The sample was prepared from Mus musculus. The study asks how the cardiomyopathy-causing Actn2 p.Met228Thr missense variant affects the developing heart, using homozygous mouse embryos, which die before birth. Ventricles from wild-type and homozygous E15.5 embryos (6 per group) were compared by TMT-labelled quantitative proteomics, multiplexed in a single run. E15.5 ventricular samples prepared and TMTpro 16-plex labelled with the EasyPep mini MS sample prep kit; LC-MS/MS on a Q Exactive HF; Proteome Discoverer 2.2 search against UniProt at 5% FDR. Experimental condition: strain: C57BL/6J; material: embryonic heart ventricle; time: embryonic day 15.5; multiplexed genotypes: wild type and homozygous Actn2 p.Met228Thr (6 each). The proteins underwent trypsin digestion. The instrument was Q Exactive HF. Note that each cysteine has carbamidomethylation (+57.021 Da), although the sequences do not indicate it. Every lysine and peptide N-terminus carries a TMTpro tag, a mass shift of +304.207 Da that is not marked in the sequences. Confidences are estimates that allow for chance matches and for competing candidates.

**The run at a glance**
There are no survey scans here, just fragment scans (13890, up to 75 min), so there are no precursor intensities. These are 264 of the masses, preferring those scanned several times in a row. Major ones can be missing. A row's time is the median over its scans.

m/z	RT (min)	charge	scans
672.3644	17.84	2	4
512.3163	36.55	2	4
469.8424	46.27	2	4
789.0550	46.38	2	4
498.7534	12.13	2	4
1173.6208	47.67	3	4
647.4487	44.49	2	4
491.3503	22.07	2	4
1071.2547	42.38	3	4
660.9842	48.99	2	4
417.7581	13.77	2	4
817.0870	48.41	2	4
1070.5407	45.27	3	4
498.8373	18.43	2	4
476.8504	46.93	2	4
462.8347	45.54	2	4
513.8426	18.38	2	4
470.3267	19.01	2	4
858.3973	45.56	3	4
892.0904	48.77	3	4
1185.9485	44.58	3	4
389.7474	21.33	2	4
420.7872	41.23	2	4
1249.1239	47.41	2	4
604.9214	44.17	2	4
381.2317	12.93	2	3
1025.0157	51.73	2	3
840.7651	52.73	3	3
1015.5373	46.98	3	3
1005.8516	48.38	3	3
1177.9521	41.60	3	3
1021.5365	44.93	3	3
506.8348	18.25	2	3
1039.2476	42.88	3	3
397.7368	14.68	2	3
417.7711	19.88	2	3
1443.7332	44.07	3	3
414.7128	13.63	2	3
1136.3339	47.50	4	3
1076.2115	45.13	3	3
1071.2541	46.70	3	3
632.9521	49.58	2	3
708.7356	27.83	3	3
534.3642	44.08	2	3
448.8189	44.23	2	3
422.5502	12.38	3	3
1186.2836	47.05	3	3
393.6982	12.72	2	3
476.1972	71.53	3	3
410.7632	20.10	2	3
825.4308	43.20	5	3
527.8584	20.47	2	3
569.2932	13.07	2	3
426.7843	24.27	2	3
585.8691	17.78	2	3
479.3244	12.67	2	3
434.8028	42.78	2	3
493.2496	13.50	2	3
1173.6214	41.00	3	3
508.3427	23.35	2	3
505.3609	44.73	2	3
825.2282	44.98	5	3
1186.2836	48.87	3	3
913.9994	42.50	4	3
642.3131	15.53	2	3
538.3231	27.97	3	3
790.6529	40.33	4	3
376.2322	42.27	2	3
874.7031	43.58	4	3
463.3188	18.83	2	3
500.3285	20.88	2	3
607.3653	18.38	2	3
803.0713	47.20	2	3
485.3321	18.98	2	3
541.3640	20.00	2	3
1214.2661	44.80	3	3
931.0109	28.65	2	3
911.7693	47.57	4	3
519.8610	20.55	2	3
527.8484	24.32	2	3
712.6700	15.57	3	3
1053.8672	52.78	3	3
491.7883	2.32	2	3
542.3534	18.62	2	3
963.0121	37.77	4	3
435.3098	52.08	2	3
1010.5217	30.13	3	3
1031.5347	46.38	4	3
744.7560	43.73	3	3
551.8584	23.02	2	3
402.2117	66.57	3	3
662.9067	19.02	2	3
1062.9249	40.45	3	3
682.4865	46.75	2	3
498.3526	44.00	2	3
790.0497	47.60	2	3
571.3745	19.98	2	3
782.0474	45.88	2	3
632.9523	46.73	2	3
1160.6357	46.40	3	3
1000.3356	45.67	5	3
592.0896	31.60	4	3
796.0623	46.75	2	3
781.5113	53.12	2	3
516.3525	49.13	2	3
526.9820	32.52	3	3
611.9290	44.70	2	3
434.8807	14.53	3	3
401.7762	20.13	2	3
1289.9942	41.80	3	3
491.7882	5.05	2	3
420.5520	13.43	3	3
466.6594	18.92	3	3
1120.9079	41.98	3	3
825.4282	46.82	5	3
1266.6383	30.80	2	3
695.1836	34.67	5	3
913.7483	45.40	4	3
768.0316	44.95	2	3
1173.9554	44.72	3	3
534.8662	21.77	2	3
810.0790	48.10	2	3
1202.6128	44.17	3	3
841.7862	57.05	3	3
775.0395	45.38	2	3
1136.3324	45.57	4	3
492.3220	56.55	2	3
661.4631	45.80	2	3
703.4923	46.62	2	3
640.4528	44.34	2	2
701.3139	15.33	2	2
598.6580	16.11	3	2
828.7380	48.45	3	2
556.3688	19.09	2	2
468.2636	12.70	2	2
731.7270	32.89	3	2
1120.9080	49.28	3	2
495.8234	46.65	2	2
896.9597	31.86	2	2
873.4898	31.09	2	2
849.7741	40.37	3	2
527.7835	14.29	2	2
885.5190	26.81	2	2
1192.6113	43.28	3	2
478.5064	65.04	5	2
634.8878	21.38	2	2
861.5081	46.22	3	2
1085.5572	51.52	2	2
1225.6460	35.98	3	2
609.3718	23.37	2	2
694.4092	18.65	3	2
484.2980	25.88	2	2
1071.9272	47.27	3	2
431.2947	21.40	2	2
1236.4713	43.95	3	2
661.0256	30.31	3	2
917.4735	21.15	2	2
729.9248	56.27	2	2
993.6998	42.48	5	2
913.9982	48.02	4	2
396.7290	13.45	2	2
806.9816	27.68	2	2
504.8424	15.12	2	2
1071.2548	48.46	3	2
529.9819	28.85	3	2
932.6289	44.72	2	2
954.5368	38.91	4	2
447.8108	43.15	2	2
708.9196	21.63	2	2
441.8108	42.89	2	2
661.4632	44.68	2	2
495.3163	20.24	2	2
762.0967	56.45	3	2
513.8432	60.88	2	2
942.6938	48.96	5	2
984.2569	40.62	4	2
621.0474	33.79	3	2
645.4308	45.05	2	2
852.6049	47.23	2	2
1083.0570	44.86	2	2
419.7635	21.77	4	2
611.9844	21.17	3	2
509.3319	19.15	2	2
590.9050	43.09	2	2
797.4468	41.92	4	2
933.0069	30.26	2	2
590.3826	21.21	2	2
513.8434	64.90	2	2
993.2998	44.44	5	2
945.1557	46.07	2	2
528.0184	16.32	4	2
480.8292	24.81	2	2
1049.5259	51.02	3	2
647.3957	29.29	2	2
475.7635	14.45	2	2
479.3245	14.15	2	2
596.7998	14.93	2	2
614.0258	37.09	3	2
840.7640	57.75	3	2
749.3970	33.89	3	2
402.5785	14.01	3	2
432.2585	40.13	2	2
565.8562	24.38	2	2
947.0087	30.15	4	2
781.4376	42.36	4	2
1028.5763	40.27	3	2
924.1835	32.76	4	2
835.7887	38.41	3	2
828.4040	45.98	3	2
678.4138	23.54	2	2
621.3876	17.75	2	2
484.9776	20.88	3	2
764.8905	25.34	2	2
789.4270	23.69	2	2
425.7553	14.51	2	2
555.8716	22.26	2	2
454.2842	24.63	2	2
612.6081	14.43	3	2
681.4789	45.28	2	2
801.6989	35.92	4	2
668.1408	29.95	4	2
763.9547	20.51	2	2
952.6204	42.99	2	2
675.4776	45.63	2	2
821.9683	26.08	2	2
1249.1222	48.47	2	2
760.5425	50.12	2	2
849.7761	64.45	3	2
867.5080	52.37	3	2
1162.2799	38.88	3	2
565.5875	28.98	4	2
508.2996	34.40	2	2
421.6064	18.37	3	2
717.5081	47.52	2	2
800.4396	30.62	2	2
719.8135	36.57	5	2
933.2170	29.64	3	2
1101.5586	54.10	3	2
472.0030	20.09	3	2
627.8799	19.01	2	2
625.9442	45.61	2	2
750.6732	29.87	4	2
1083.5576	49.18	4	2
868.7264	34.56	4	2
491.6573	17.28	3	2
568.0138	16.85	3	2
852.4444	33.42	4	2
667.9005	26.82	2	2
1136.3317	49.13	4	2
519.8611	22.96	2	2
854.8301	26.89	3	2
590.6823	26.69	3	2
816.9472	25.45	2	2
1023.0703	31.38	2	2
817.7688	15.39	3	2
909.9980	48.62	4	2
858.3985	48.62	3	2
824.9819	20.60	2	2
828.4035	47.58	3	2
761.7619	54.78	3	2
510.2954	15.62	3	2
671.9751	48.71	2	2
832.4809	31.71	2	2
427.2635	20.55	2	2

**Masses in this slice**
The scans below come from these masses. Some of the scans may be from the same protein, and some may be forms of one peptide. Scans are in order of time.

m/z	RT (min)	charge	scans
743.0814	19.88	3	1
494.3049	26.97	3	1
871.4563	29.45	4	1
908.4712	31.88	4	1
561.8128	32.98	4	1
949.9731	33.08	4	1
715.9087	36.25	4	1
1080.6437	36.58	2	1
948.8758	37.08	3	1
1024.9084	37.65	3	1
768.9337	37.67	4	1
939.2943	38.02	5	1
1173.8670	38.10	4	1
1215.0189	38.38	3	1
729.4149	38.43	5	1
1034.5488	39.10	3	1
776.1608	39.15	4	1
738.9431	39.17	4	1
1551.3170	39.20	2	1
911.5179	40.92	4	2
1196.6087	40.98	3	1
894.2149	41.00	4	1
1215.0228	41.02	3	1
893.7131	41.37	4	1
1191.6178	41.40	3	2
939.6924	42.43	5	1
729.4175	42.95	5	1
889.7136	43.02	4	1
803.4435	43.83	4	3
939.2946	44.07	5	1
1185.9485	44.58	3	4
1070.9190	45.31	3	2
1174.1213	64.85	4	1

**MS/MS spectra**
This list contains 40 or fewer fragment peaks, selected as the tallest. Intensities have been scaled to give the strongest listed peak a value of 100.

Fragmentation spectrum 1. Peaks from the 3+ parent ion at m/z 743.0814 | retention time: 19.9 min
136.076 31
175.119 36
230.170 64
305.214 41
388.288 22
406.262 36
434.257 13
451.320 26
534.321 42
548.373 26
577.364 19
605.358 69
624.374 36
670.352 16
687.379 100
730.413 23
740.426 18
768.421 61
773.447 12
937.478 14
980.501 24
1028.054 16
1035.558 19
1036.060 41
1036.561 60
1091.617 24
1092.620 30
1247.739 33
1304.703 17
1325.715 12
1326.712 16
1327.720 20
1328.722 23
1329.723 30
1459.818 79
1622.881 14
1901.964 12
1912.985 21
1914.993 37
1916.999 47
Putative peptide: TQAYPDQKPGTSGLR (confidence 99%)
From: Phosphoglucomutase-1 (Pgm1, Q9D0F9)
Fragment matches: Imm-Y at 136.076, y1+ at 175.119, cleaved tag at 305.214, b1+ at 406.262, b2+ at 534.321, a3+ at 577.364, b3+ at 605.358, y9++ at 624.374, y7-NH3+ at 670.352, y7+ at 687.379, y11++ at 730.413, a4+ at 740.426, b4+ at 768.421, int(PDQK) at 773.447, b6+ at 980.501, y9+ at 1247.739, y11+ at 1459.818, y12+ at 1622.881

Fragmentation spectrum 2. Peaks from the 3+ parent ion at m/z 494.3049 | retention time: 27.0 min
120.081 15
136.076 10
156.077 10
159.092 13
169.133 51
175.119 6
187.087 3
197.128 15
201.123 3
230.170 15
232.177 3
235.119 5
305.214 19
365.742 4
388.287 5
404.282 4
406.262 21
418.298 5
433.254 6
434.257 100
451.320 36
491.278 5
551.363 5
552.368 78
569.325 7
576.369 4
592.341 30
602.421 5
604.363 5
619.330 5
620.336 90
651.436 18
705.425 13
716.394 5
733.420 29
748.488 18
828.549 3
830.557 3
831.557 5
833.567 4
Putative peptide: EWIPVTK (confidence 99%)
From: Small ribosomal subunit protein uS5 (Rps2, P25444)
Fragment matches: Imm-W at 159.092, int(PV-CO) at 169.133, int(PV) at 197.128, int(VT) at 201.123, cleaved tag at 305.214, y4-H2O++ at 365.742, a1+ at 406.262, b1+ at 434.257, y1+ at 451.320, y2+ at 552.368, a2+ at 592.341, b2+ at 620.336, y3+ at 651.436, a3+ at 705.425, b3+ at 733.420, y4+ at 748.488

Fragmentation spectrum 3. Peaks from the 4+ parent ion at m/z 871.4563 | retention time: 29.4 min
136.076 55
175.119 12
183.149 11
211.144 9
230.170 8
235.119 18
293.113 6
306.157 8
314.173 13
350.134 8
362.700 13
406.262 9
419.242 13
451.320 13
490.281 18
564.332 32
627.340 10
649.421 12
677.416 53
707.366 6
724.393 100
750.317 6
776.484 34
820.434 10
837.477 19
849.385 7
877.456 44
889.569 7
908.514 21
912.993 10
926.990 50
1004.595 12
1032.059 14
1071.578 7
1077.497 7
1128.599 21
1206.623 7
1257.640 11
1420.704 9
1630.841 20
Putative peptide: TTGIVLDSGD(-18.01)GVTHNVPIYEGYALPHAIMR (confidence 60%); alternatively TTGIVLDSGDGVT(-18.01)HNVPIYEGYALPHAIMR (confidence 10%); alternatively TTGIVLDS(-18.01)GDGVTHNVPIYEGYALPHAIMR (confidence 10%)
From: Actin, alpha cardiac muscle 1 (Actc1, P68033) (or a close relative), if the peptide is right
Fragment matches, assuming the first: Imm-Y at 136.076, y1+ at 175.119, int(PI-CO) at 183.149, int(PI) at 211.144, int(PH) at 235.119, int(YE) at 293.113, y2+ at 306.157, y5++ at 314.173, int(YEG) at 350.134, y6++ at 362.700, b1+ at 406.262, y3+ at 419.242, y4+ at 490.281, b3+ at 564.332, y5+ at 627.340, a4+ at 649.421, b4+ at 677.416, y6-NH3+ at 707.366, y6+ at 724.393, b5+ at 776.484, b14++ at 820.434, y7+ at 837.477, b15++ at 877.456, b6+ at 889.569, y8+ at 908.514, b16++ at 926.990, b7+ at 1004.595, b18++ at 1032.059, y9+ at 1071.578, y10+ at 1128.599, b21++ at 1206.623, y11+ at 1257.640, y12+ at 1420.704, y14+ at 1630.841

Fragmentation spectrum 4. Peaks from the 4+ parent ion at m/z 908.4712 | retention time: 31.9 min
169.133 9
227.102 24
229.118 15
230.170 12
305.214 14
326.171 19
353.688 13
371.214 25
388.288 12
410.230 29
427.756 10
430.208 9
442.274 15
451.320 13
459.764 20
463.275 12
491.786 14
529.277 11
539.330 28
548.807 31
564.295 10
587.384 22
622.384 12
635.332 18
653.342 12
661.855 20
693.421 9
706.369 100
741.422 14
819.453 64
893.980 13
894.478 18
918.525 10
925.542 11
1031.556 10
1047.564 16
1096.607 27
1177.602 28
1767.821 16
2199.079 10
Putative peptide: SGDAAIVEMVPGKPMCVESFSQYPPLGR (confidence 90%)
From: Elongation factor 1-alpha 2 (Eef1a2, P62631)
Fragment matches: cleaved tag at 305.214, y4+ at 442.274, y5+ at 539.330, b3+ at 564.295, int(PGK) at 587.384, b4+ at 635.332, b5+ at 706.369, b6+ at 819.453, b7+ at 918.525, b8+ at 1047.564, y18++ at 1177.602, y15+ at 1767.821
Apparently also in the isolation window: HIADLAGNPEVILPVPAFNVINGGSHAGNK [z=4] - y1+ at 451.320, y3+ at 622.384, y4+ at 693.421, b4+ at 741.422, b6+ at 925.542, y8+ at 1031.556, b8+ at 1096.607

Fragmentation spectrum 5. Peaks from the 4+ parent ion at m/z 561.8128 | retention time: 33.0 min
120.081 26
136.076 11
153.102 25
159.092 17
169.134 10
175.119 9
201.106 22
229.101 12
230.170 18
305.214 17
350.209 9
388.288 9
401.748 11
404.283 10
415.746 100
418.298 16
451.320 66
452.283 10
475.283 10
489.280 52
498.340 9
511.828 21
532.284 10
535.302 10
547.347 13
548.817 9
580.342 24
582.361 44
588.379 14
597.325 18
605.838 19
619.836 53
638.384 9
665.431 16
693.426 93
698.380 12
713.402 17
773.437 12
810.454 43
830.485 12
Putative peptide: FAGLHFFNPVPMMK (confidence 99%)
From: Hydroxyacyl-coenzyme A dehydrogenase, mitochondrial (Hadh, Q61425)
Fragment matches: Imm-F at 120.081, int(PM-CO) at 201.106, int(PM) at 229.101, cleaved tag at 305.214, b5++ at 415.746, y1+ at 451.320, b1+ at 452.283, b6++ at 489.280, b3+ at 580.342, y2+ at 582.361, b8++ at 619.836, a4+ at 665.431, b4+ at 693.426, y3+ at 713.402, y4+ at 810.454, b5+ at 830.485

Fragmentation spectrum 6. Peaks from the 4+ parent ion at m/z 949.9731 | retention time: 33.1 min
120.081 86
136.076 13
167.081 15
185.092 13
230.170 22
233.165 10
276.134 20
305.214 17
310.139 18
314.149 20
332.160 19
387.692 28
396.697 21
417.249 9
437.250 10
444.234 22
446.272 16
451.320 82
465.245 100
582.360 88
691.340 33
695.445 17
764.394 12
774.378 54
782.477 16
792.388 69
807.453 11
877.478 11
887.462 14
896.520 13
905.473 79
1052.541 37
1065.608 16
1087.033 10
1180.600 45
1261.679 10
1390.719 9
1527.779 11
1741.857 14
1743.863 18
Putative peptide: CPETLFQPSFIGMESAGIHETTYNSIMK (confidence 99%)
From: Actin, alpha cardiac muscle 1 (Actc1, P68033) (or a close relative)
Fragment matches: Imm-F at 120.081, Imm-Y at 136.076, int(PS-H2O) at 167.081, int(PS) at 185.092, int(FQ) at 276.134, cleaved tag at 305.214, int(PSF-H2O) at 314.149, int(PSF) at 332.160, a1+ at 437.250, y1+ at 451.320, b1+ at 465.245, y2+ at 582.360, b3+ at 691.340, y3+ at 695.445, y10++ at 764.394, b4-H2O+ at 774.378, y4+ at 782.477, b4+ at 792.388, a5+ at 877.478, b5-H2O+ at 887.462, y5+ at 896.520, b5+ at 905.473, b6+ at 1052.541, y17++ at 1087.033, b7+ at 1180.600, y8+ at 1261.679, y9+ at 1390.719, y10+ at 1527.779

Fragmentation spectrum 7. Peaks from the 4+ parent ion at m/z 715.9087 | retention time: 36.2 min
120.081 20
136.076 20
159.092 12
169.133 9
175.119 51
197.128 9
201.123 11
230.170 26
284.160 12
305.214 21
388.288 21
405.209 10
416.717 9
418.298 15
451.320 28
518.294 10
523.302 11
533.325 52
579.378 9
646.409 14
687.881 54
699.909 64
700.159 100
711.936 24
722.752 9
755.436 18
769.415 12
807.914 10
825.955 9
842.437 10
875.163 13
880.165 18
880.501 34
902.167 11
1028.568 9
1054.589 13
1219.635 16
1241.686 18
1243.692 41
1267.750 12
Putative peptide: LDLAGRDLTDYLM(+15.99)KILTER (confidence 99%)
From: Actin, alpha cardiac muscle 1 (Actc1, P68033) (or a close relative)
Fragment matches: Imm-Y at 136.076, y1+ at 175.119, cleaved tag at 305.214, y3+ at 405.209, b1+ at 418.298, y4+ at 518.294, b7++ at 523.302, b2+ at 533.325, b3+ at 646.409, b10++ at 687.881, p-CH4SO++++ at 699.909, p-CH4SO++++ iso1 at 700.159, b11++ at 769.415, b12++ at 825.955, b7-NH3+ at 1028.568

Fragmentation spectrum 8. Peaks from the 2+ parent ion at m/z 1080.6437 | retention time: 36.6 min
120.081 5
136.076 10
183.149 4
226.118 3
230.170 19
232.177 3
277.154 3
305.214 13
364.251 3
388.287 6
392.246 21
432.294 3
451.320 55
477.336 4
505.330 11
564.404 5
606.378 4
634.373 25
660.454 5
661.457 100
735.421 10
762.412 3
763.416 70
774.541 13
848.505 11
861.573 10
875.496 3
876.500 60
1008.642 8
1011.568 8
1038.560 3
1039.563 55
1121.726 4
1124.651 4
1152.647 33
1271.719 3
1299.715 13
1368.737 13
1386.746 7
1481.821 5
Putative peptide: SLEEIYLFSLPIK (confidence 99%)
From: Small ribosomal subunit protein uS5 (Rps2, P25444)
Fragment matches: Imm-F at 120.081, Imm-Y at 136.076, int(IY) at 277.154, cleaved tag at 305.214, a1+ at 364.251, b1+ at 392.246, y1+ at 451.320, a2+ at 477.336, b2+ at 505.330, y2+ at 564.404, a3+ at 606.378, b3+ at 634.373, y3+ at 661.457, a4+ at 735.421, b4+ at 763.416, y4+ at 774.541, a5+ at 848.505, y5+ at 861.573, b5+ at 876.500, y6+ at 1008.642, a6+ at 1011.568, b6+ at 1039.563, y7+ at 1121.726, a7+ at 1124.651, b7+ at 1152.647, a8+ at 1271.719, b8+ at 1299.715, b9-H2O+ at 1368.737, b9+ at 1386.746, b10-H2O+ at 1481.821

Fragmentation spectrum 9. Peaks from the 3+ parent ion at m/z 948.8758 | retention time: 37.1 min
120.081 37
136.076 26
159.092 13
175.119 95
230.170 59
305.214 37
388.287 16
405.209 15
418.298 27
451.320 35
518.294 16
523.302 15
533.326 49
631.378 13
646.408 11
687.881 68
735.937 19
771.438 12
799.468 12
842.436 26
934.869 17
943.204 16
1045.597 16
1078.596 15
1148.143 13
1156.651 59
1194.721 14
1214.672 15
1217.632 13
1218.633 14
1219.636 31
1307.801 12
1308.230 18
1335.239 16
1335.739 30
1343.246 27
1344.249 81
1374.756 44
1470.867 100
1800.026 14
Compared with scan 7, this peptide measures about 16.00 Da lighter. Recurring here: scan 7's b1+, b2+, b3+, b7++, b10++, y1+, y3+ and y4+.
Putative peptide: LDLAGRDLTDYLMKILTER (confidence 99%)
From: Actin, alpha cardiac muscle 1 (Actc1, P68033) (or a close relative)
Fragment matches: Imm-Y at 136.076, y1+ at 175.119, cleaved tag at 305.214, y3+ at 405.209, b1+ at 418.298, y4+ at 518.294, b7++ at 523.302, b2+ at 533.326, y5+ at 631.378, b3+ at 646.408, b10++ at 687.881, y9++ at 735.937, y17+++ at 771.438, p-NH3+++ at 943.204, b7+ at 1045.597, y17-NH3++ at 1148.143, y17++ at 1156.651, y7+ at 1194.721, y8+ at 1307.801, b10+ at 1374.756, y9+ at 1470.867, y12+ at 1800.026

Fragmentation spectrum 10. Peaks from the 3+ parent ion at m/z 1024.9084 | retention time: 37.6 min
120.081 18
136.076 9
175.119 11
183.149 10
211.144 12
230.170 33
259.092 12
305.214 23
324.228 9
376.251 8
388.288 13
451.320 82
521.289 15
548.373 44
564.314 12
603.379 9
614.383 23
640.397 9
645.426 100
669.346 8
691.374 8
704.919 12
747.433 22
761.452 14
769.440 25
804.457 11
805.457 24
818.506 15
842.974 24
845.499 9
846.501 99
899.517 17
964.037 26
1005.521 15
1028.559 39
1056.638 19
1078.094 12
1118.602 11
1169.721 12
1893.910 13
Putative peptide: TDVNKIEEFLEEVLCPPK (confidence 99%)
From: Chloride intracellular channel protein 4 (Clic4, Q9QYB1)
Fragment matches: Imm-F at 120.081, int(EE) at 259.092, cleaved tag at 305.214, y1+ at 451.320, b2+ at 521.289, y2+ at 548.373, b6++ at 640.397, y3+ at 645.426, b7++ at 704.919, int(DVNK) at 761.452, b8++ at 769.440, y4+ at 805.457, b9++ at 842.974, b10++ at 899.517, b11++ at 964.037, b12++ at 1028.559, b13++ at 1078.094

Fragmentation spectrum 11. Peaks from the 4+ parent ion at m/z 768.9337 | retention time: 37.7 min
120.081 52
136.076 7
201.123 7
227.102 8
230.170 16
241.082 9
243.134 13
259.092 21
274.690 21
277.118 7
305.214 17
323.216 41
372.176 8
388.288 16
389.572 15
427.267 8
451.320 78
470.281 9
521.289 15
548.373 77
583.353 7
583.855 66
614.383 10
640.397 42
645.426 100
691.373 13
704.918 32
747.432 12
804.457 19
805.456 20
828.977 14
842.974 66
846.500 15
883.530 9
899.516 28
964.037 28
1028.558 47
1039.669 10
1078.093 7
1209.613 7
The same neutral mass as scan 10, in a different charge state and at about the same time. Shared peaks include that scan's b10++, b11++, b12++, b13++, y1+, y2+, y3+ and y4+.
Putative peptide: TDVNKIEEFLEEVLCPPK (confidence 99%)
From: Chloride intracellular channel protein 4 (Clic4, Q9QYB1)
Fragment matches: Imm-F at 120.081, int(EE-H2O) at 241.082, int(IE) at 243.134, int(EE) at 259.092, y2++ at 274.690, int(EF) at 277.118, cleaved tag at 305.214, y3++ at 323.216, int(IEE) at 372.176, y1+ at 451.320, b2+ at 521.289, y2+ at 548.373, b5++ at 583.855, b6++ at 640.397, y3+ at 645.426, b7++ at 704.918, y4+ at 805.456, b9++ at 842.974, b10++ at 899.516, b11++ at 964.037, b12++ at 1028.558, b13++ at 1078.093

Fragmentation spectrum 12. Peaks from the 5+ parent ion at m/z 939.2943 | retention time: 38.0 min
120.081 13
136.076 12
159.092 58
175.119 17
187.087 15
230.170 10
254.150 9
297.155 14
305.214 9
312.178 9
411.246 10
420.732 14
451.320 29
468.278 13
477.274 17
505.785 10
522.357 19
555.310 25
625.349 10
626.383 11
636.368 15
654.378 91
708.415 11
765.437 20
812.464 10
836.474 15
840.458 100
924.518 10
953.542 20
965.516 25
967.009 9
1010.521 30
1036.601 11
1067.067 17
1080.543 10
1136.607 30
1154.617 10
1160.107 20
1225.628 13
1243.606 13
Putative peptide: YSVWIGGSILASLSTFQQMWISKQEYDEAGPSIVHR (confidence 99%)
From: Actin, alpha cardiac muscle 1 (Actc1, P68033) (or a close relative)
Fragment matches: Imm-F at 120.081, Imm-Y at 136.076, Imm-W at 159.092, y1+ at 175.119, cleaved tag at 305.214, y2+ at 312.178, y3+ at 411.246, b1+ at 468.278, b2+ at 555.310, a3+ at 626.383, b3-H2O+ at 636.368, b3+ at 654.378, y6+ at 708.415, y7+ at 765.437, a4+ at 812.464, y8+ at 836.474, b4+ at 840.458, b5+ at 953.542, y9+ at 965.516, y14++ at 967.009, y15++ at 1010.521, y16++ at 1067.067, y10+ at 1080.543, b8-H2O+ at 1136.607, b8+ at 1154.617, y17++ at 1160.107, y18++ at 1225.628, y11+ at 1243.606

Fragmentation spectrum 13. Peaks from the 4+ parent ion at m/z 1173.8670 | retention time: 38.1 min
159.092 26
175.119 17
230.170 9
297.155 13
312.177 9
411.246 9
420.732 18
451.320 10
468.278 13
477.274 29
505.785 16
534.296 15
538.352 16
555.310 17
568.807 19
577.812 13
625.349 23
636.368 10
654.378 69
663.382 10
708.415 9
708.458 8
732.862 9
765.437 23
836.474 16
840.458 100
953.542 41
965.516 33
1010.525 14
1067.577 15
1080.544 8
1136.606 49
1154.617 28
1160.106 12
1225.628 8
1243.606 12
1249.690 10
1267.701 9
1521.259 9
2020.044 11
The same neutral mass as scan 12, in a different charge state and at about the same time. The peaks in common include scan 12's y7+, y8+, y9+, y10+, y11+, y15++, y17++ and y18++.
Putative peptide: YSVWIGGSILASLSTFQQMWISKQEYDEAGPSIVHR (confidence 99%)
From: Actin, alpha cardiac muscle 1 (Actc1, P68033) (or a close relative)
Fragment matches: Imm-W at 159.092, y1+ at 175.119, y2+ at 312.177, y3+ at 411.246, b1+ at 468.278, b2+ at 555.310, b3-H2O+ at 636.368, b3+ at 654.378, y6+ at 708.415, y7+ at 765.437, y8+ at 836.474, b4+ at 840.458, b5+ at 953.542, y9+ at 965.516, y15++ at 1010.525, b7+ at 1067.577, y10+ at 1080.544, b8-H2O+ at 1136.606, b8+ at 1154.617, y17++ at 1160.106, y18++ at 1225.628, y11+ at 1243.606, b9-H2O+ at 1249.690, b9+ at 1267.701, y23++ at 1521.259, y15+ at 2020.044

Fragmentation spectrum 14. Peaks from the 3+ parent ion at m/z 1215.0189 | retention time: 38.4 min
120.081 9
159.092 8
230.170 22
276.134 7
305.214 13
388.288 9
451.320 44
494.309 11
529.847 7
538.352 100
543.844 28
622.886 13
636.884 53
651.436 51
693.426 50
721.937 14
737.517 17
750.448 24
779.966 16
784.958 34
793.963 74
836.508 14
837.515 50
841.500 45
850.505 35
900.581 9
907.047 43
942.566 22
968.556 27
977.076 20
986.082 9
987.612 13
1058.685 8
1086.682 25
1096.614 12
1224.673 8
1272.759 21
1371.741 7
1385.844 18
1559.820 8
Putative peptide: KYSVWIGGSILASLSTFQQMWISK (confidence 99%)
From: Actin, alpha cardiac muscle 1 (Actc1, P68033) (or a close relative)
Fragment matches: Imm-F at 120.081, Imm-W at 159.092, int(FQ) at 276.134, cleaved tag at 305.214, y1+ at 451.320, b3++ at 494.309, y2+ at 538.352, b4++ at 543.844, b5++ at 636.884, y3+ at 651.436, b6++ at 693.426, b7++ at 721.937, b1+ at 737.517, b8++ at 750.448, b9-H2O++ at 784.958, b9++ at 793.963, y4+ at 837.515, b10-H2O++ at 841.500, b10++ at 850.505, b2+ at 900.581, b11++ at 907.047, b12++ at 942.566, y5+ at 968.556, b13-H2O++ at 977.076, b13++ at 986.082, b3+ at 987.612, a4+ at 1058.685, b4+ at 1086.682, y6+ at 1096.614, y7+ at 1224.673, b5+ at 1272.759, y8+ at 1371.741, b6+ at 1385.844, y10+ at 1559.820

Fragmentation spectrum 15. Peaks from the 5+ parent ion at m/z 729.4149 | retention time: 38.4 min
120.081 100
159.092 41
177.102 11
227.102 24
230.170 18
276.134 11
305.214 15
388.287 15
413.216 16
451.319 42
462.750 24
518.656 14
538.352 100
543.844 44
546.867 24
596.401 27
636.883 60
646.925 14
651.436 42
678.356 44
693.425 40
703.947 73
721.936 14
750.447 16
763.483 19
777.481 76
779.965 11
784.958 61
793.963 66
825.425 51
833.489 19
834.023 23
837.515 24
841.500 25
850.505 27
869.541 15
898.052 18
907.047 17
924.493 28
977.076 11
Same neutral mass as scan 14, in a different charge state and at about the same time. Recurring here: that scan's b8++, b9++, b10++, b11++, y1+, y2+, y3+ and y4+.
Putative peptide: KYSVWIGGSILASLSTFQQMWISK (confidence 99%)
From: Actin, alpha cardiac muscle 1 (Actc1, P68033) (or a close relative)
Fragment matches: Imm-F at 120.081, Imm-W at 159.092, int(FQ) at 276.134, cleaved tag at 305.214, y1+ at 451.319, y2+ at 538.352, b4++ at 543.844, b5++ at 636.883, y3+ at 651.436, b6++ at 693.425, b7++ at 721.936, b8++ at 750.447, b9-H2O++ at 784.958, b9++ at 793.963, y4+ at 837.515, b10-H2O++ at 841.500, b10++ at 850.505, b11++ at 907.047, b13-H2O++ at 977.076

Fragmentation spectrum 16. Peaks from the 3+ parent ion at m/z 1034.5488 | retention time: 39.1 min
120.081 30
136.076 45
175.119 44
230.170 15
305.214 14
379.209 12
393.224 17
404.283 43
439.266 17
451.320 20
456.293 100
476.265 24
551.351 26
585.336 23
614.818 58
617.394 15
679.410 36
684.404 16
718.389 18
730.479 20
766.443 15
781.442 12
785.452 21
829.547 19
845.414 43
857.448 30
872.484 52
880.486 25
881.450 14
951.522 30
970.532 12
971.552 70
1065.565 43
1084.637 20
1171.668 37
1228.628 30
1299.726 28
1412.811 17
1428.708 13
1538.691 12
Putative peptide: VFQSNANYAENFIQSIVSTVEPALR (confidence 99%)
From: Phosphoglucomutase-1 (Pgm1, Q9D0F9)
Fragment matches: Imm-F at 120.081, Imm-Y at 136.076, y1+ at 175.119, cleaved tag at 305.214, b1+ at 404.283, y4-NH3+ at 439.266, y4+ at 456.293, b2+ at 551.351, y5+ at 585.336, b3+ at 679.410, y6+ at 684.404, b4+ at 766.443, y7+ at 785.452, y8+ at 872.484, b5+ at 880.486, b6+ at 951.522, y9+ at 971.552, b7+ at 1065.565, y10+ at 1084.637, y11+ at 1171.668, b8+ at 1228.628, y12+ at 1299.726, y13+ at 1412.811, b10+ at 1428.708

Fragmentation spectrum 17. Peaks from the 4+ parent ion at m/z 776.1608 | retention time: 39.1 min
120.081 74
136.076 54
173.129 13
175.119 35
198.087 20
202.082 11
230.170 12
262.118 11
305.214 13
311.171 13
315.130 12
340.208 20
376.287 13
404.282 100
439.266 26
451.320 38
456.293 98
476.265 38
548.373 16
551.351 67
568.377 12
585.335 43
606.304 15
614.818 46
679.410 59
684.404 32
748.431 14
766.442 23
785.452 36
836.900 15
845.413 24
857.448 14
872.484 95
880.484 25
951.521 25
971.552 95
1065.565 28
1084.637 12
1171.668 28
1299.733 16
Same neutral mass as scan 16, at another charge and at about the same time. Shared peaks include scan 16's y5+, y6+, y7+, y8+, y9+, y10+, y11+ and y12+.
Putative peptide: VFQSNANYAENFIQSIVSTVEPALR (confidence 99%)
From: Phosphoglucomutase-1 (Pgm1, Q9D0F9)
Fragment matches: Imm-F at 120.081, Imm-Y at 136.076, y1+ at 175.119, int(SN) at 202.082, int(NF) at 262.118, cleaved tag at 305.214, int(AEN) at 315.130, a1+ at 376.287, b1+ at 404.282, y4-NH3+ at 439.266, y4+ at 456.293, b2+ at 551.351, y5+ at 585.335, b3+ at 679.410, y6+ at 684.404, b4-H2O+ at 748.431, b4+ at 766.442, y7+ at 785.452, y8+ at 872.484, b5+ at 880.484, b6+ at 951.521, y9+ at 971.552, b7+ at 1065.565, y10+ at 1084.637, y11+ at 1171.668, y12+ at 1299.733

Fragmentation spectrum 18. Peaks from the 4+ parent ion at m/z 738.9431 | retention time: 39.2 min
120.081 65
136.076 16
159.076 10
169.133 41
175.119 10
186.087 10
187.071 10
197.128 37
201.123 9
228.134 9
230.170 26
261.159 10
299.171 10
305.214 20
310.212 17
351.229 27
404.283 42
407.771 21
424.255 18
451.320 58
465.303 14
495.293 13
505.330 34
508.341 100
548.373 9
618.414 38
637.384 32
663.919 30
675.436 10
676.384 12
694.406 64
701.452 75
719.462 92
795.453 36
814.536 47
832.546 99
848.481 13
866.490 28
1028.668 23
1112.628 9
Putative peptide: VTLTLPVLNAAQSIIFVATGEGK isolated at M+2 (confidence 98%)
From: 6-phosphogluconolactonase (Pgls, Q9CQ60)
Fragment matches: Imm-F at 120.081, int(TG) at 159.076, int(PV-CO) at 169.133, int(NA) at 186.087, int(GE) at 187.071, int(PV) at 197.128, int(SI) at 201.123, int(LN) at 228.134, int(IF) at 261.159, int(LNA) at 299.171, cleaved tag at 305.214, int(LPV) at 310.212, b1+ at 404.283, int(PVLN) at 424.255, y1+ at 451.320, int(PVLNA) at 495.293, b2+ at 505.330, y2+ at 508.341, b3+ at 618.414, y3+ at 637.384, y4+ at 694.406, b4-H2O+ at 701.452, b4+ at 719.462, y5+ at 795.453, b5-H2O+ at 814.536, b5+ at 832.546, y14++ at 848.481, y6+ at 866.490, b7+ at 1028.668, y8+ at 1112.628

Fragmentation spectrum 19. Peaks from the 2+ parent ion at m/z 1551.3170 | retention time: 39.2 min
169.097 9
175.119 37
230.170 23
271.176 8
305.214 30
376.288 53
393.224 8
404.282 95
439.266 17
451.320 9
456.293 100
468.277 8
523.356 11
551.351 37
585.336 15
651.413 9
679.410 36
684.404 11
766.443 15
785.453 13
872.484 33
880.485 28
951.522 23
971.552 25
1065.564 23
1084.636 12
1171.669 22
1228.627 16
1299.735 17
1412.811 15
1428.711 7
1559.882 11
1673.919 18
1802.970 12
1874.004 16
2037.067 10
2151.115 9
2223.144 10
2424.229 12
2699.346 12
The same neutral mass as scan 16, in a different charge state and at about the same time. Shared peaks include that scan's y6+, y7+, y8+, y9+, y10+, y11+, y12+ and y13+.
Putative peptide: VFQSNANYAENFIQSIVSTVEPALR (confidence 99%)
From: Phosphoglucomutase-1 (Pgm1, Q9D0F9)
Fragment matches: int(PA) at 169.097, y1+ at 175.119, y2-NH3+ at 271.176, cleaved tag at 305.214, a1+ at 376.288, b1+ at 404.282, y4-NH3+ at 439.266, y4+ at 456.293, a2+ at 523.356, b2+ at 551.351, y5+ at 585.336, a3+ at 651.413, b3+ at 679.410, y6+ at 684.404, b4+ at 766.443, y7+ at 785.453, y8+ at 872.484, b5+ at 880.485, b6+ at 951.522, y9+ at 971.552, b7+ at 1065.564, y10+ at 1084.636, y11+ at 1171.669, b8+ at 1228.627, y12+ at 1299.735, y13+ at 1412.811, b10+ at 1428.711, y14+ at 1559.882, y15+ at 1673.919, y16+ at 1802.970, y17+ at 1874.004, y18+ at 2037.067, y19+ at 2151.115

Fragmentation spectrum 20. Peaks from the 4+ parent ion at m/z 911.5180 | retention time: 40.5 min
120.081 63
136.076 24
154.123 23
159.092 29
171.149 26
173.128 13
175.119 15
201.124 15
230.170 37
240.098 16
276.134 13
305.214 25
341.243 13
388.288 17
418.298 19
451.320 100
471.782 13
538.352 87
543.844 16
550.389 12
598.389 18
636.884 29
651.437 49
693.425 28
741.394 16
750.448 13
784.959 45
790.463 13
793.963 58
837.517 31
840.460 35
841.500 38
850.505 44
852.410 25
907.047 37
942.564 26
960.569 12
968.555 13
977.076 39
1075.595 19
The same neutral mass as scan 15, in a different charge state, but 2 min later. Shared peaks include that scan's b8++, b9++, b10++, b11++, y1+, y2+, y3+ and y4+.
Putative peptide: KYSVWIGGSILASLSTFQQMWISK (confidence 99%)
From: Actin, alpha cardiac muscle 1 (Actc1, P68033) (or a close relative)
Fragment matches: Imm-F at 120.081, Imm-Y at 136.076, Imm-W at 159.092, int(SI-CO) at 173.128, int(SI) at 201.124, int(FQ) at 276.134, cleaved tag at 305.214, y1+ at 451.320, y2+ at 538.352, b4++ at 543.844, b5++ at 636.884, y3+ at 651.437, b6++ at 693.425, b8++ at 750.448, b9-H2O++ at 784.959, b9++ at 793.963, y4+ at 837.517, b10-H2O++ at 841.500, b10++ at 850.505, b11++ at 907.047, b12++ at 942.564, y5+ at 968.555, b13-H2O++ at 977.076

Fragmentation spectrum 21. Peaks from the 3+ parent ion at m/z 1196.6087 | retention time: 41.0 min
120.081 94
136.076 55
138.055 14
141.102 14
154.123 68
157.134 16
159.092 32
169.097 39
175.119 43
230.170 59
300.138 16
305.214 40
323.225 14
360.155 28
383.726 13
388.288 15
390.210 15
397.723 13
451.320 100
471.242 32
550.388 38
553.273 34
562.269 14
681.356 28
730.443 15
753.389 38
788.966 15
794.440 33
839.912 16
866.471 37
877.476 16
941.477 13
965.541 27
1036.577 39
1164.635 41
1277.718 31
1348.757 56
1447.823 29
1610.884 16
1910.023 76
Putative peptide: M(+15.99)TQIM(+15.99)FETFNVPAMYVAIQAVLSLYASGR (confidence 99%)
From: Actin, alpha cardiac muscle 1 (Actc1, P68033) (or a close relative)
Fragment matches: Imm-F at 120.081, Imm-Y at 136.076, int(PA-CO) at 141.102, int(PA) at 169.097, y1+ at 175.119, int(PAM) at 300.138, cleaved tag at 305.214, y4+ at 390.210, y5+ at 553.273, int(PAMYV) at 562.269, b3+ at 681.356, b4-CH4SO+ at 730.443, y7+ at 753.389, b4+ at 794.440, y8+ at 866.471, b5-CH4SO+ at 877.476, b5+ at 941.477, y9+ at 965.541, y10+ at 1036.577, y11+ at 1164.635, y12+ at 1277.718, y13+ at 1348.757, y14+ at 1447.823, y15+ at 1610.884, y18+ at 1910.023

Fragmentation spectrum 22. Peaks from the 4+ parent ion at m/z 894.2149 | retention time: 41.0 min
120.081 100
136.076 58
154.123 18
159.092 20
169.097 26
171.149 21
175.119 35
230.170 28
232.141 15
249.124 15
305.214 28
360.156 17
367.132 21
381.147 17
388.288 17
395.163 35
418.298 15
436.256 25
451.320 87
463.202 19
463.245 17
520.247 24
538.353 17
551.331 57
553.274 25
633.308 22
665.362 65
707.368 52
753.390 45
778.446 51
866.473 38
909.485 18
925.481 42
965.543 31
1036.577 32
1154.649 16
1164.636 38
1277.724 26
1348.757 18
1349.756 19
Putative peptide: MTQIM(+15.99)FETFNVPAMYVAIQAVLSLYASGR isolated at M+2 (confidence 90%)
From: Actin, alpha cardiac muscle 1 (Actc1, P68033) (or a close relative)
Fragment matches: Imm-F at 120.081, Imm-Y at 136.076, int(PA) at 169.097, y1+ at 175.119, y2+ at 232.141, int(TF) at 249.124, cleaved tag at 305.214, b1+ at 436.256, int(PAMY) at 463.202, y5+ at 553.274, int(PAMYVA) at 633.308, b3+ at 665.362, y7+ at 753.390, b4+ at 778.446, y8+ at 866.473, b5+ at 925.481, y9+ at 965.543, y10+ at 1036.577, y11+ at 1164.636, y12+ at 1277.724, y13+ at 1348.757, y13+ iso1 at 1349.756

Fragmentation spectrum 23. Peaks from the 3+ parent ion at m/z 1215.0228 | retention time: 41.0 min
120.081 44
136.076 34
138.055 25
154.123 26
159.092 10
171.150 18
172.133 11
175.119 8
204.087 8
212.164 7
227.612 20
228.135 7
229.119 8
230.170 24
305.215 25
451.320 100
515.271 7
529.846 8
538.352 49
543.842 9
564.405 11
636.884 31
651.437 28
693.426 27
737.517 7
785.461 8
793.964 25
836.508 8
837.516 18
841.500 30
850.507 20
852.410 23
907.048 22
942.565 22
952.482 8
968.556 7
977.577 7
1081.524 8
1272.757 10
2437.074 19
The same neutral mass as scan 20, in a different charge state. The peaks in common include scan 20's b10++, b11++, b12++, y1+, y2+, y3+, y4+ and y5+.
Putative peptide: KYSVWIGGSILASLSTFQQMWISK (confidence 99%)
From: Actin, alpha cardiac muscle 1 (Actc1, P68033) (or a close relative)
Fragment matches: Imm-F at 120.081, Imm-Y at 136.076, Imm-W at 159.092, int(IGG) at 228.135, cleaved tag at 305.215, y1+ at 451.320, y2+ at 538.352, b4++ at 543.842, b5++ at 636.884, y3+ at 651.437, b6++ at 693.426, b1+ at 737.517, b9++ at 793.964, y4+ at 837.516, b10-H2O++ at 841.500, b10++ at 850.507, b11++ at 907.048, b12++ at 942.565, y5+ at 968.556, b13-NH3++ at 977.577, b5+ at 1272.757

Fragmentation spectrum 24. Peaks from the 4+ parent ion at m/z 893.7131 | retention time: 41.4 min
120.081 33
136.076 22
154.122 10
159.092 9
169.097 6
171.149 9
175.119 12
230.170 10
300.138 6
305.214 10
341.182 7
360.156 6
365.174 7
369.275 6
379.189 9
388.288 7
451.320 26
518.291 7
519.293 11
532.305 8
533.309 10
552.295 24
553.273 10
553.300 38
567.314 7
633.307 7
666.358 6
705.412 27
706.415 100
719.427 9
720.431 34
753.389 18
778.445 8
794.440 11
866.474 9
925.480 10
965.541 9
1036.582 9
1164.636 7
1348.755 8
Against scan 21, the neutral mass is about 15.98 Da lighter. Recurring here: scan 21's y1+, y5+, y7+, y8+, y9+, y10+, y11+ and y13+. Moved by the same mass: scan 21's b5+ to 925.480.
Putative peptide: M(+15.99)TQIMFETFNVPAMYVAIQAVLSLYASGR (confidence 70%); alternatively MTQIM(+15.99)FETFNVPAMYVAIQAVLSLYASGR (confidence 20%)
From: Actin, alpha cardiac muscle 1 (Actc1, P68033) (or a close relative)
Fragment matches, assuming the first: Imm-F at 120.081, Imm-Y at 136.076, y1+ at 175.119, int(PAM) at 300.138, cleaved tag at 305.214, y5+ at 553.273, b2+ at 553.300, int(PAMYVA) at 633.307, y6+ at 666.358, y7+ at 753.389, b4+ at 794.440, y8+ at 866.474, b5+ at 925.480, y9+ at 965.541, y10+ at 1036.582, y11+ at 1164.636, y13+ at 1348.755

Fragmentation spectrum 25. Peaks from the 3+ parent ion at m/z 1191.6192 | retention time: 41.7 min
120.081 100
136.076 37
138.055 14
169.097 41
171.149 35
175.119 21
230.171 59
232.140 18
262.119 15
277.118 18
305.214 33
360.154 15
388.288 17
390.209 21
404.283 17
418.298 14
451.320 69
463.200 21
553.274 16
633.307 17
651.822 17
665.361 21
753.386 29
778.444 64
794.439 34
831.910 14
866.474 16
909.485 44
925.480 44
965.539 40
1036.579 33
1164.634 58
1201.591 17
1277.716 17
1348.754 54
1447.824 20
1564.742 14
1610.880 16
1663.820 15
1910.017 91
Putative peptide: MTQIM(+15.99)FETFNVPAMYVAIQAVLSLYASGR isolated at M+1 (confidence 90%); alternatively MTQIM(+15.99)FETFN(+0.98)VPAMYVAIQAVLSLYASGR (confidence 10%)
From: Actin, alpha cardiac muscle 1 (Actc1, P68033) (or a close relative)
Fragment matches, assuming the first: Imm-F at 120.081, Imm-Y at 136.076, int(PA) at 169.097, y1+ at 175.119, y2+ at 232.140, int(FN) at 262.119, int(FE) at 277.118, cleaved tag at 305.214, y4+ at 390.209, int(PAMY) at 463.200, y5+ at 553.274, int(PAMYVA) at 633.307, b3+ at 665.361, y7+ at 753.386, b4+ at 778.444, y8+ at 866.474, b5+ at 925.480, y9+ at 965.539, y10+ at 1036.579, y11+ at 1164.634, b7+ at 1201.591, y12+ at 1277.716, y13+ at 1348.754, y14+ at 1447.824, y15+ at 1610.880, y18+ at 1910.017

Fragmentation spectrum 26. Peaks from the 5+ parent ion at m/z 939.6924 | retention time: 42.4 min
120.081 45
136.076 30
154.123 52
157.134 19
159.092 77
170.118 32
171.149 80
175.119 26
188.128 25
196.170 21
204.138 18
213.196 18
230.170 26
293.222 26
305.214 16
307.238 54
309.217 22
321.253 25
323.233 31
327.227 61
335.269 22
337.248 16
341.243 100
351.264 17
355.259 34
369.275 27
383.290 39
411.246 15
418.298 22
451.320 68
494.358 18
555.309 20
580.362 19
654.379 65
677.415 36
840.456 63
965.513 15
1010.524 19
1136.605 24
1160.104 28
Putative peptide: YSVWIGGSILASLSTFQQM(+15.99)WISKQEYDEGGPSIVHR (confidence 60%)
From: a variant or close relative of Actin, alpha cardiac muscle 1 (Actc1, P68033), if the peptide is right
Fragment matches: Imm-F at 120.081, Imm-Y at 136.076, Imm-W at 159.092, y1+ at 175.119, cleaved tag at 305.214, y3+ at 411.246, b2+ at 555.309, b3+ at 654.379, b4+ at 840.456, b8-H2O+ at 1136.605

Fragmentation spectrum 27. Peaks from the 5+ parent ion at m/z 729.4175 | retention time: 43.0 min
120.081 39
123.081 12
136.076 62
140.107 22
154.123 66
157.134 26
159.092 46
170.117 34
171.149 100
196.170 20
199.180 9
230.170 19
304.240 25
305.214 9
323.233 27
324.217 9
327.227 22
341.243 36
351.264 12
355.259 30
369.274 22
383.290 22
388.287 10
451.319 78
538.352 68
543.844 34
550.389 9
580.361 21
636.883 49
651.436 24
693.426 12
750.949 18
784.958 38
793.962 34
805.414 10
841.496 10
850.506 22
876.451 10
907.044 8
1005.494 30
Same neutral mass as scan 23, at another charge, but 2 min later. Recurring here: that scan's b5++, b6++, b9++, b10++, b11++, y1+, y2+ and y3+.
Putative peptide: KYSVWIGGSILASLSTFQQMWISK (confidence 90%)
From: Actin, alpha cardiac muscle 1 (Actc1, P68033) (or a close relative)
Fragment matches: Imm-F at 120.081, Imm-Y at 136.076, Imm-W at 159.092, cleaved tag at 305.214, y1+ at 451.319, y2+ at 538.352, b4++ at 543.844, b5++ at 636.883, y3+ at 651.436, b6++ at 693.426, b9-H2O++ at 784.958, b9++ at 793.962, b10-H2O++ at 841.496, b10++ at 850.506, b11++ at 907.044

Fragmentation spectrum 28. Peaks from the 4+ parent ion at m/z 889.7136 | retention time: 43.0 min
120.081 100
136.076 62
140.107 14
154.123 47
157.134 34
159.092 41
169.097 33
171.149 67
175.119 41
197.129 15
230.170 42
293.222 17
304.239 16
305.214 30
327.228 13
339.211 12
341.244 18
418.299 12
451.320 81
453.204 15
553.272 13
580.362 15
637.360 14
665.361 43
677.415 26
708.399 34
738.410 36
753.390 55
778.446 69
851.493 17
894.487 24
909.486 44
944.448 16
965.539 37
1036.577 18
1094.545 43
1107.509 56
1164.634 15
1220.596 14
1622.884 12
Relative to scan 21, the neutral mass is about 31.98 Da lighter. The peaks in common include scan 21's y1+, y5+, y7+, y9+, y10+ and y11+. Shifted by that mass: that scan's b5+ to 909.486.
Putative peptide: MTQIMFETFNVPAMYVAIQAVLSLYASGR (confidence 90%)
From: Actin, alpha cardiac muscle 1 (Actc1, P68033) (or a close relative)
Fragment matches: Imm-F at 120.081, Imm-Y at 136.076, y1+ at 175.119, cleaved tag at 305.214, y5+ at 553.272, a3+ at 637.360, b3+ at 665.361, y7+ at 753.390, b4+ at 778.446, b5+ at 909.486, y9+ at 965.539, y10+ at 1036.577, y11+ at 1164.634

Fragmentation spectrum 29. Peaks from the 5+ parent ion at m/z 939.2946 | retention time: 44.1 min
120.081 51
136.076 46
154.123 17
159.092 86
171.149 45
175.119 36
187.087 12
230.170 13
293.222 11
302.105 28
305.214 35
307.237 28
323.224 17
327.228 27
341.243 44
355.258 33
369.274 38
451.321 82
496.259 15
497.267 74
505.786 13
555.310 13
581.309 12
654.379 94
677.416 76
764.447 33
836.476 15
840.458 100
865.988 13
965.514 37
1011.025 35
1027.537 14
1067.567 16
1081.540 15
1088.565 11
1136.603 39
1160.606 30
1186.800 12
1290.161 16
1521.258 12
The same precursor as scan 12, but 6 min later. Shared peaks include that scan's b2+, b3+, b4+, y1+, y8+ and y9+.
Putative peptide: YSVWIGGSILASLSTFQQMWISKQEYDEAGPSIVHR (confidence 60%)
From: Actin, alpha cardiac muscle 1 (Actc1, P68033) (or a close relative), if the peptide is right
Fragment matches: Imm-F at 120.081, Imm-Y at 136.076, Imm-W at 159.092, y1+ at 175.119, cleaved tag at 305.214, b2+ at 555.310, b3+ at 654.379, y8+ at 836.476, b4+ at 840.458, y9+ at 965.514, b8-H2O+ at 1136.603, y23++ at 1521.258

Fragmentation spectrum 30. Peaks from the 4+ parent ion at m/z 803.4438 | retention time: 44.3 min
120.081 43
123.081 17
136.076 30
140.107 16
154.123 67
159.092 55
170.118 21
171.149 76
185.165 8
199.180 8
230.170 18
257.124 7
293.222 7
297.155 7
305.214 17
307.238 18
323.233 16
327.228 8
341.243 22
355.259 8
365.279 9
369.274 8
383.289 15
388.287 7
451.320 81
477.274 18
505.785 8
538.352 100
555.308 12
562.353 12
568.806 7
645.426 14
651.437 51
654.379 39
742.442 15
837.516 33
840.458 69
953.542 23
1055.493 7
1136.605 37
Relative to scan 14, the neutral mass is about 432.29 Da lighter. The peaks in common include that scan's y1+, y2+, y3+ and y4+. Moved by the same mass: scan 14's b4+ to 654.379 (b3+ here), b5+ to 840.458 (b4+ here), b6+ to 953.542 (b5+ here).
Putative peptide: YSVWIGGSILASLSTFQQMWISK (confidence 90%)
From: Actin, alpha cardiac muscle 1 (Actc1, P68033) (or a close relative)
Fragment matches: Imm-F at 120.081, Imm-Y at 136.076, Imm-W at 159.092, int(QQ) at 257.124, cleaved tag at 305.214, y1+ at 451.320, y2+ at 538.352, b2+ at 555.308, y3+ at 651.437, b3+ at 654.379, y4+ at 837.516, b4+ at 840.458, b5+ at 953.542, b8-H2O+ at 1136.605

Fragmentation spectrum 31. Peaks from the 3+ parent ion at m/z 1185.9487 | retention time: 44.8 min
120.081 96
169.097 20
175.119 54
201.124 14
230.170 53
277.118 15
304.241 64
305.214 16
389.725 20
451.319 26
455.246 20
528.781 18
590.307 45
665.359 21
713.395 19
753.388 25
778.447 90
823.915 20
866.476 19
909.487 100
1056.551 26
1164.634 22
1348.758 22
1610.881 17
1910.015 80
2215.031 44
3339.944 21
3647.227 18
The same neutral mass as scan 28, at another charge, but 2 min later. Shared peaks include that scan's b3+, b4+, b5+, y1+, y7+ and y11+.
Putative peptide: MTQIMFETFNVPAMYVAIQAVLSLYASGR (confidence 90%)
From: Actin, alpha cardiac muscle 1 (Actc1, P68033) (or a close relative)
Fragment matches: Imm-F at 120.081, int(PA) at 169.097, y1+ at 175.119, int(LS) at 201.124, int(FE) at 277.118, cleaved tag at 305.214, b3+ at 665.359, y7+ at 753.388, b4+ at 778.447, y8+ at 866.476, b5+ at 909.487, b6+ at 1056.551, y11+ at 1164.634, y13+ at 1348.758, y15+ at 1610.881, y18+ at 1910.015

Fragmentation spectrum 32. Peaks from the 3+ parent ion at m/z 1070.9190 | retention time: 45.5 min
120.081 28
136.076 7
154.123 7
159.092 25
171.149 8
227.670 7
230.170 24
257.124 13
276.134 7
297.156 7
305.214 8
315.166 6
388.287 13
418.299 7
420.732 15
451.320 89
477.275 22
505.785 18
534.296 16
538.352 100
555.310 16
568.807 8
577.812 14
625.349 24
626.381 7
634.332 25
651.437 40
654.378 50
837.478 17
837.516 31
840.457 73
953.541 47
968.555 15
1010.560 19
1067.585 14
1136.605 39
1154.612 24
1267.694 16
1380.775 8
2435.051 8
Same neutral mass as scan 30, in a different charge state. Recurring here: that scan's b2+, b3+, b4+, b5+, y1+, y2+, y3+ and y4+.
Putative peptide: YSVWIGGSILASLSTFQQMWISK (confidence 99%)
From: Actin, alpha cardiac muscle 1 (Actc1, P68033) (or a close relative)
Fragment matches: Imm-F at 120.081, Imm-Y at 136.076, Imm-W at 159.092, int(QQ) at 257.124, int(FQ) at 276.134, cleaved tag at 305.214, int(IGGS) at 315.166, y1+ at 451.320, y2+ at 538.352, b2+ at 555.310, a3+ at 626.381, y3+ at 651.437, b3+ at 654.378, y4+ at 837.516, b4+ at 840.457, b5+ at 953.541, y5+ at 968.555, b6+ at 1010.560, b7+ at 1067.585, b8-H2O+ at 1136.605, b8+ at 1154.612, b9+ at 1267.694, b10+ at 1380.775

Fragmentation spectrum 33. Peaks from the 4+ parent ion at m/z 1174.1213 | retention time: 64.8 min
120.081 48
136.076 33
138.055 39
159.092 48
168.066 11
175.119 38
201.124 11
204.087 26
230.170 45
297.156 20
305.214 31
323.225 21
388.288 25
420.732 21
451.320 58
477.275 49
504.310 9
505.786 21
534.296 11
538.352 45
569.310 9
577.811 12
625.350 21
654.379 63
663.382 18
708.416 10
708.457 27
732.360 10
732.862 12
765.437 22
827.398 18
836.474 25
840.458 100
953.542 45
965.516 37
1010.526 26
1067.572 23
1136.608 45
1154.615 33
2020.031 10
Putative peptide: YSVWIGGSILASLSTFQQMWISKQEYDEAGPSIVHR isolated at M+1 (confidence 85%)
From: Actin, alpha cardiac muscle 1 (Actc1, P68033) (or a close relative)
Fragment matches: Imm-F at 120.081, Imm-Y at 136.076, Imm-W at 159.092, y1+ at 175.119, int(SI) at 201.124, cleaved tag at 305.214, b3+ at 654.379, y6+ at 708.416, y7+ at 765.437, y8+ at 836.474, b4+ at 840.458, b5+ at 953.542, y9+ at 965.516, y15++ at 1010.526, b8-H2O+ at 1136.608, b8+ at 1154.615, y15+ at 2020.031

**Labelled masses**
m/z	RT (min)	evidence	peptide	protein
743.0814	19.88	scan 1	TQAYPDQKPGTSGLR	Pgm1
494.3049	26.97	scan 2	EWIPVTK	Rps2
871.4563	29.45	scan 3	TTGIVLDSGD(-18.01)GVTHNVPIYEGYALPHAIMR (uncertain)	Actc1 (or a close relative), if the peptide is right
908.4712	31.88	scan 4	SGDAAIVEMVPGKPMCVESFSQYPPLGR	Eef1a2
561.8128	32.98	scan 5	FAGLHFFNPVPMMK	Hadh
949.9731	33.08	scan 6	CPETLFQPSFIGMESAGIHETTYNSIMK	Actc1 (or a close relative)
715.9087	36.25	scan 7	LDLAGRDLTDYLM(+15.99)KILTER	Actc1 (or a close relative)
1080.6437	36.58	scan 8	SLEEIYLFSLPIK	Rps2
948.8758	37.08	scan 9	LDLAGRDLTDYLMKILTER	Actc1 (or a close relative)
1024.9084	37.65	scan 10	TDVNKIEEFLEEVLCPPK	Clic4
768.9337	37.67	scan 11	TDVNKIEEFLEEVLCPPK	Clic4
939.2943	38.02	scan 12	YSVWIGGSILASLSTFQQMWISKQEYDEAGPSIVHR	Actc1 (or a close relative)
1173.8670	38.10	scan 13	YSVWIGGSILASLSTFQQMWISKQEYDEAGPSIVHR	Actc1 (or a close relative)
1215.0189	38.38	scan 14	KYSVWIGGSILASLSTFQQMWISK	Actc1 (or a close relative)
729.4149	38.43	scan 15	KYSVWIGGSILASLSTFQQMWISK	Actc1 (or a close relative)
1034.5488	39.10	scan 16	VFQSNANYAENFIQSIVSTVEPALR	Pgm1
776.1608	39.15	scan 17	VFQSNANYAENFIQSIVSTVEPALR	Pgm1
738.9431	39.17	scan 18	VTLTLPVLNAAQSIIFVATGEGK isolated at M+2	Pgls
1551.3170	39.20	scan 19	VFQSNANYAENFIQSIVSTVEPALR	Pgm1
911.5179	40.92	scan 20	KYSVWIGGSILASLSTFQQMWISK	Actc1 (or a close relative)
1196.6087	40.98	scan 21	M(+15.99)TQIM(+15.99)FETFNVPAMYVAIQAVLSLYASGR	Actc1 (or a close relative)
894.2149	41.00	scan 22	MTQIM(+15.99)FETFNVPAMYVAIQAVLSLYASGR isolated at M+2	Actc1 (or a close relative)
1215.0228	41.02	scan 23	KYSVWIGGSILASLSTFQQMWISK	Actc1 (or a close relative)
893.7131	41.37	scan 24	M(+15.99)TQIMFETFNVPAMYVAIQAVLSLYASGR (site uncertain)	Actc1 (or a close relative)
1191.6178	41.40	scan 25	MTQIM(+15.99)FETFNVPAMYVAIQAVLSLYASGR isolated at M+1	Actc1 (or a close relative)
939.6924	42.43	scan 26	YSVWIGGSILASLSTFQQM(+15.99)WISKQEYDEGGPSIVHR (uncertain)	a variant or close relative of Actc1, if the peptide is right
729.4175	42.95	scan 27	KYSVWIGGSILASLSTFQQMWISK	Actc1 (or a close relative)
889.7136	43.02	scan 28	MTQIMFETFNVPAMYVAIQAVLSLYASGR	Actc1 (or a close relative)
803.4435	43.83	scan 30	YSVWIGGSILASLSTFQQMWISK	Actc1 (or a close relative)
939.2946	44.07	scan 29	YSVWIGGSILASLSTFQQMWISKQEYDEAGPSIVHR (uncertain)	Actc1 (or a close relative), if the peptide is right
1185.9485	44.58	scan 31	MTQIMFETFNVPAMYVAIQAVLSLYASGR	Actc1 (or a close relative)
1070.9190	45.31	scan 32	YSVWIGGSILASLSTFQQMWISK	Actc1 (or a close relative)
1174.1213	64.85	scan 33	YSVWIGGSILASLSTFQQMWISKQEYDEAGPSIVHR isolated at M+1	Actc1 (or a close relative)

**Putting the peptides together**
- Scans 1, 16, 17 and 19: 2 peptides of Phosphoglucomutase-1 (Pgm1, Q9D0F9). These scans cover residues 9-23 and 28-52 of its 562 residues.
- Scans 2 and 8: 2 peptides of Small ribosomal subunit protein uS5 (Rps2, P25444). These scans cover residues 59-65 and 77-89 of its 293 residues.
- Scans 6, 7, 9, 12, 13, 14, 15, 20, 21, 22, 23, 24, 25, 27, 28, 30, 31, 32 and 33: 6 peptides of Actin, alpha cardiac muscle 1 (Actc1, P68033). These scans cover residues 121-149, 180-198, 259-286 and 338-374 of its 377 residues. Each could also come from a close relative. Scans 3, 26 and 29 may belong here too.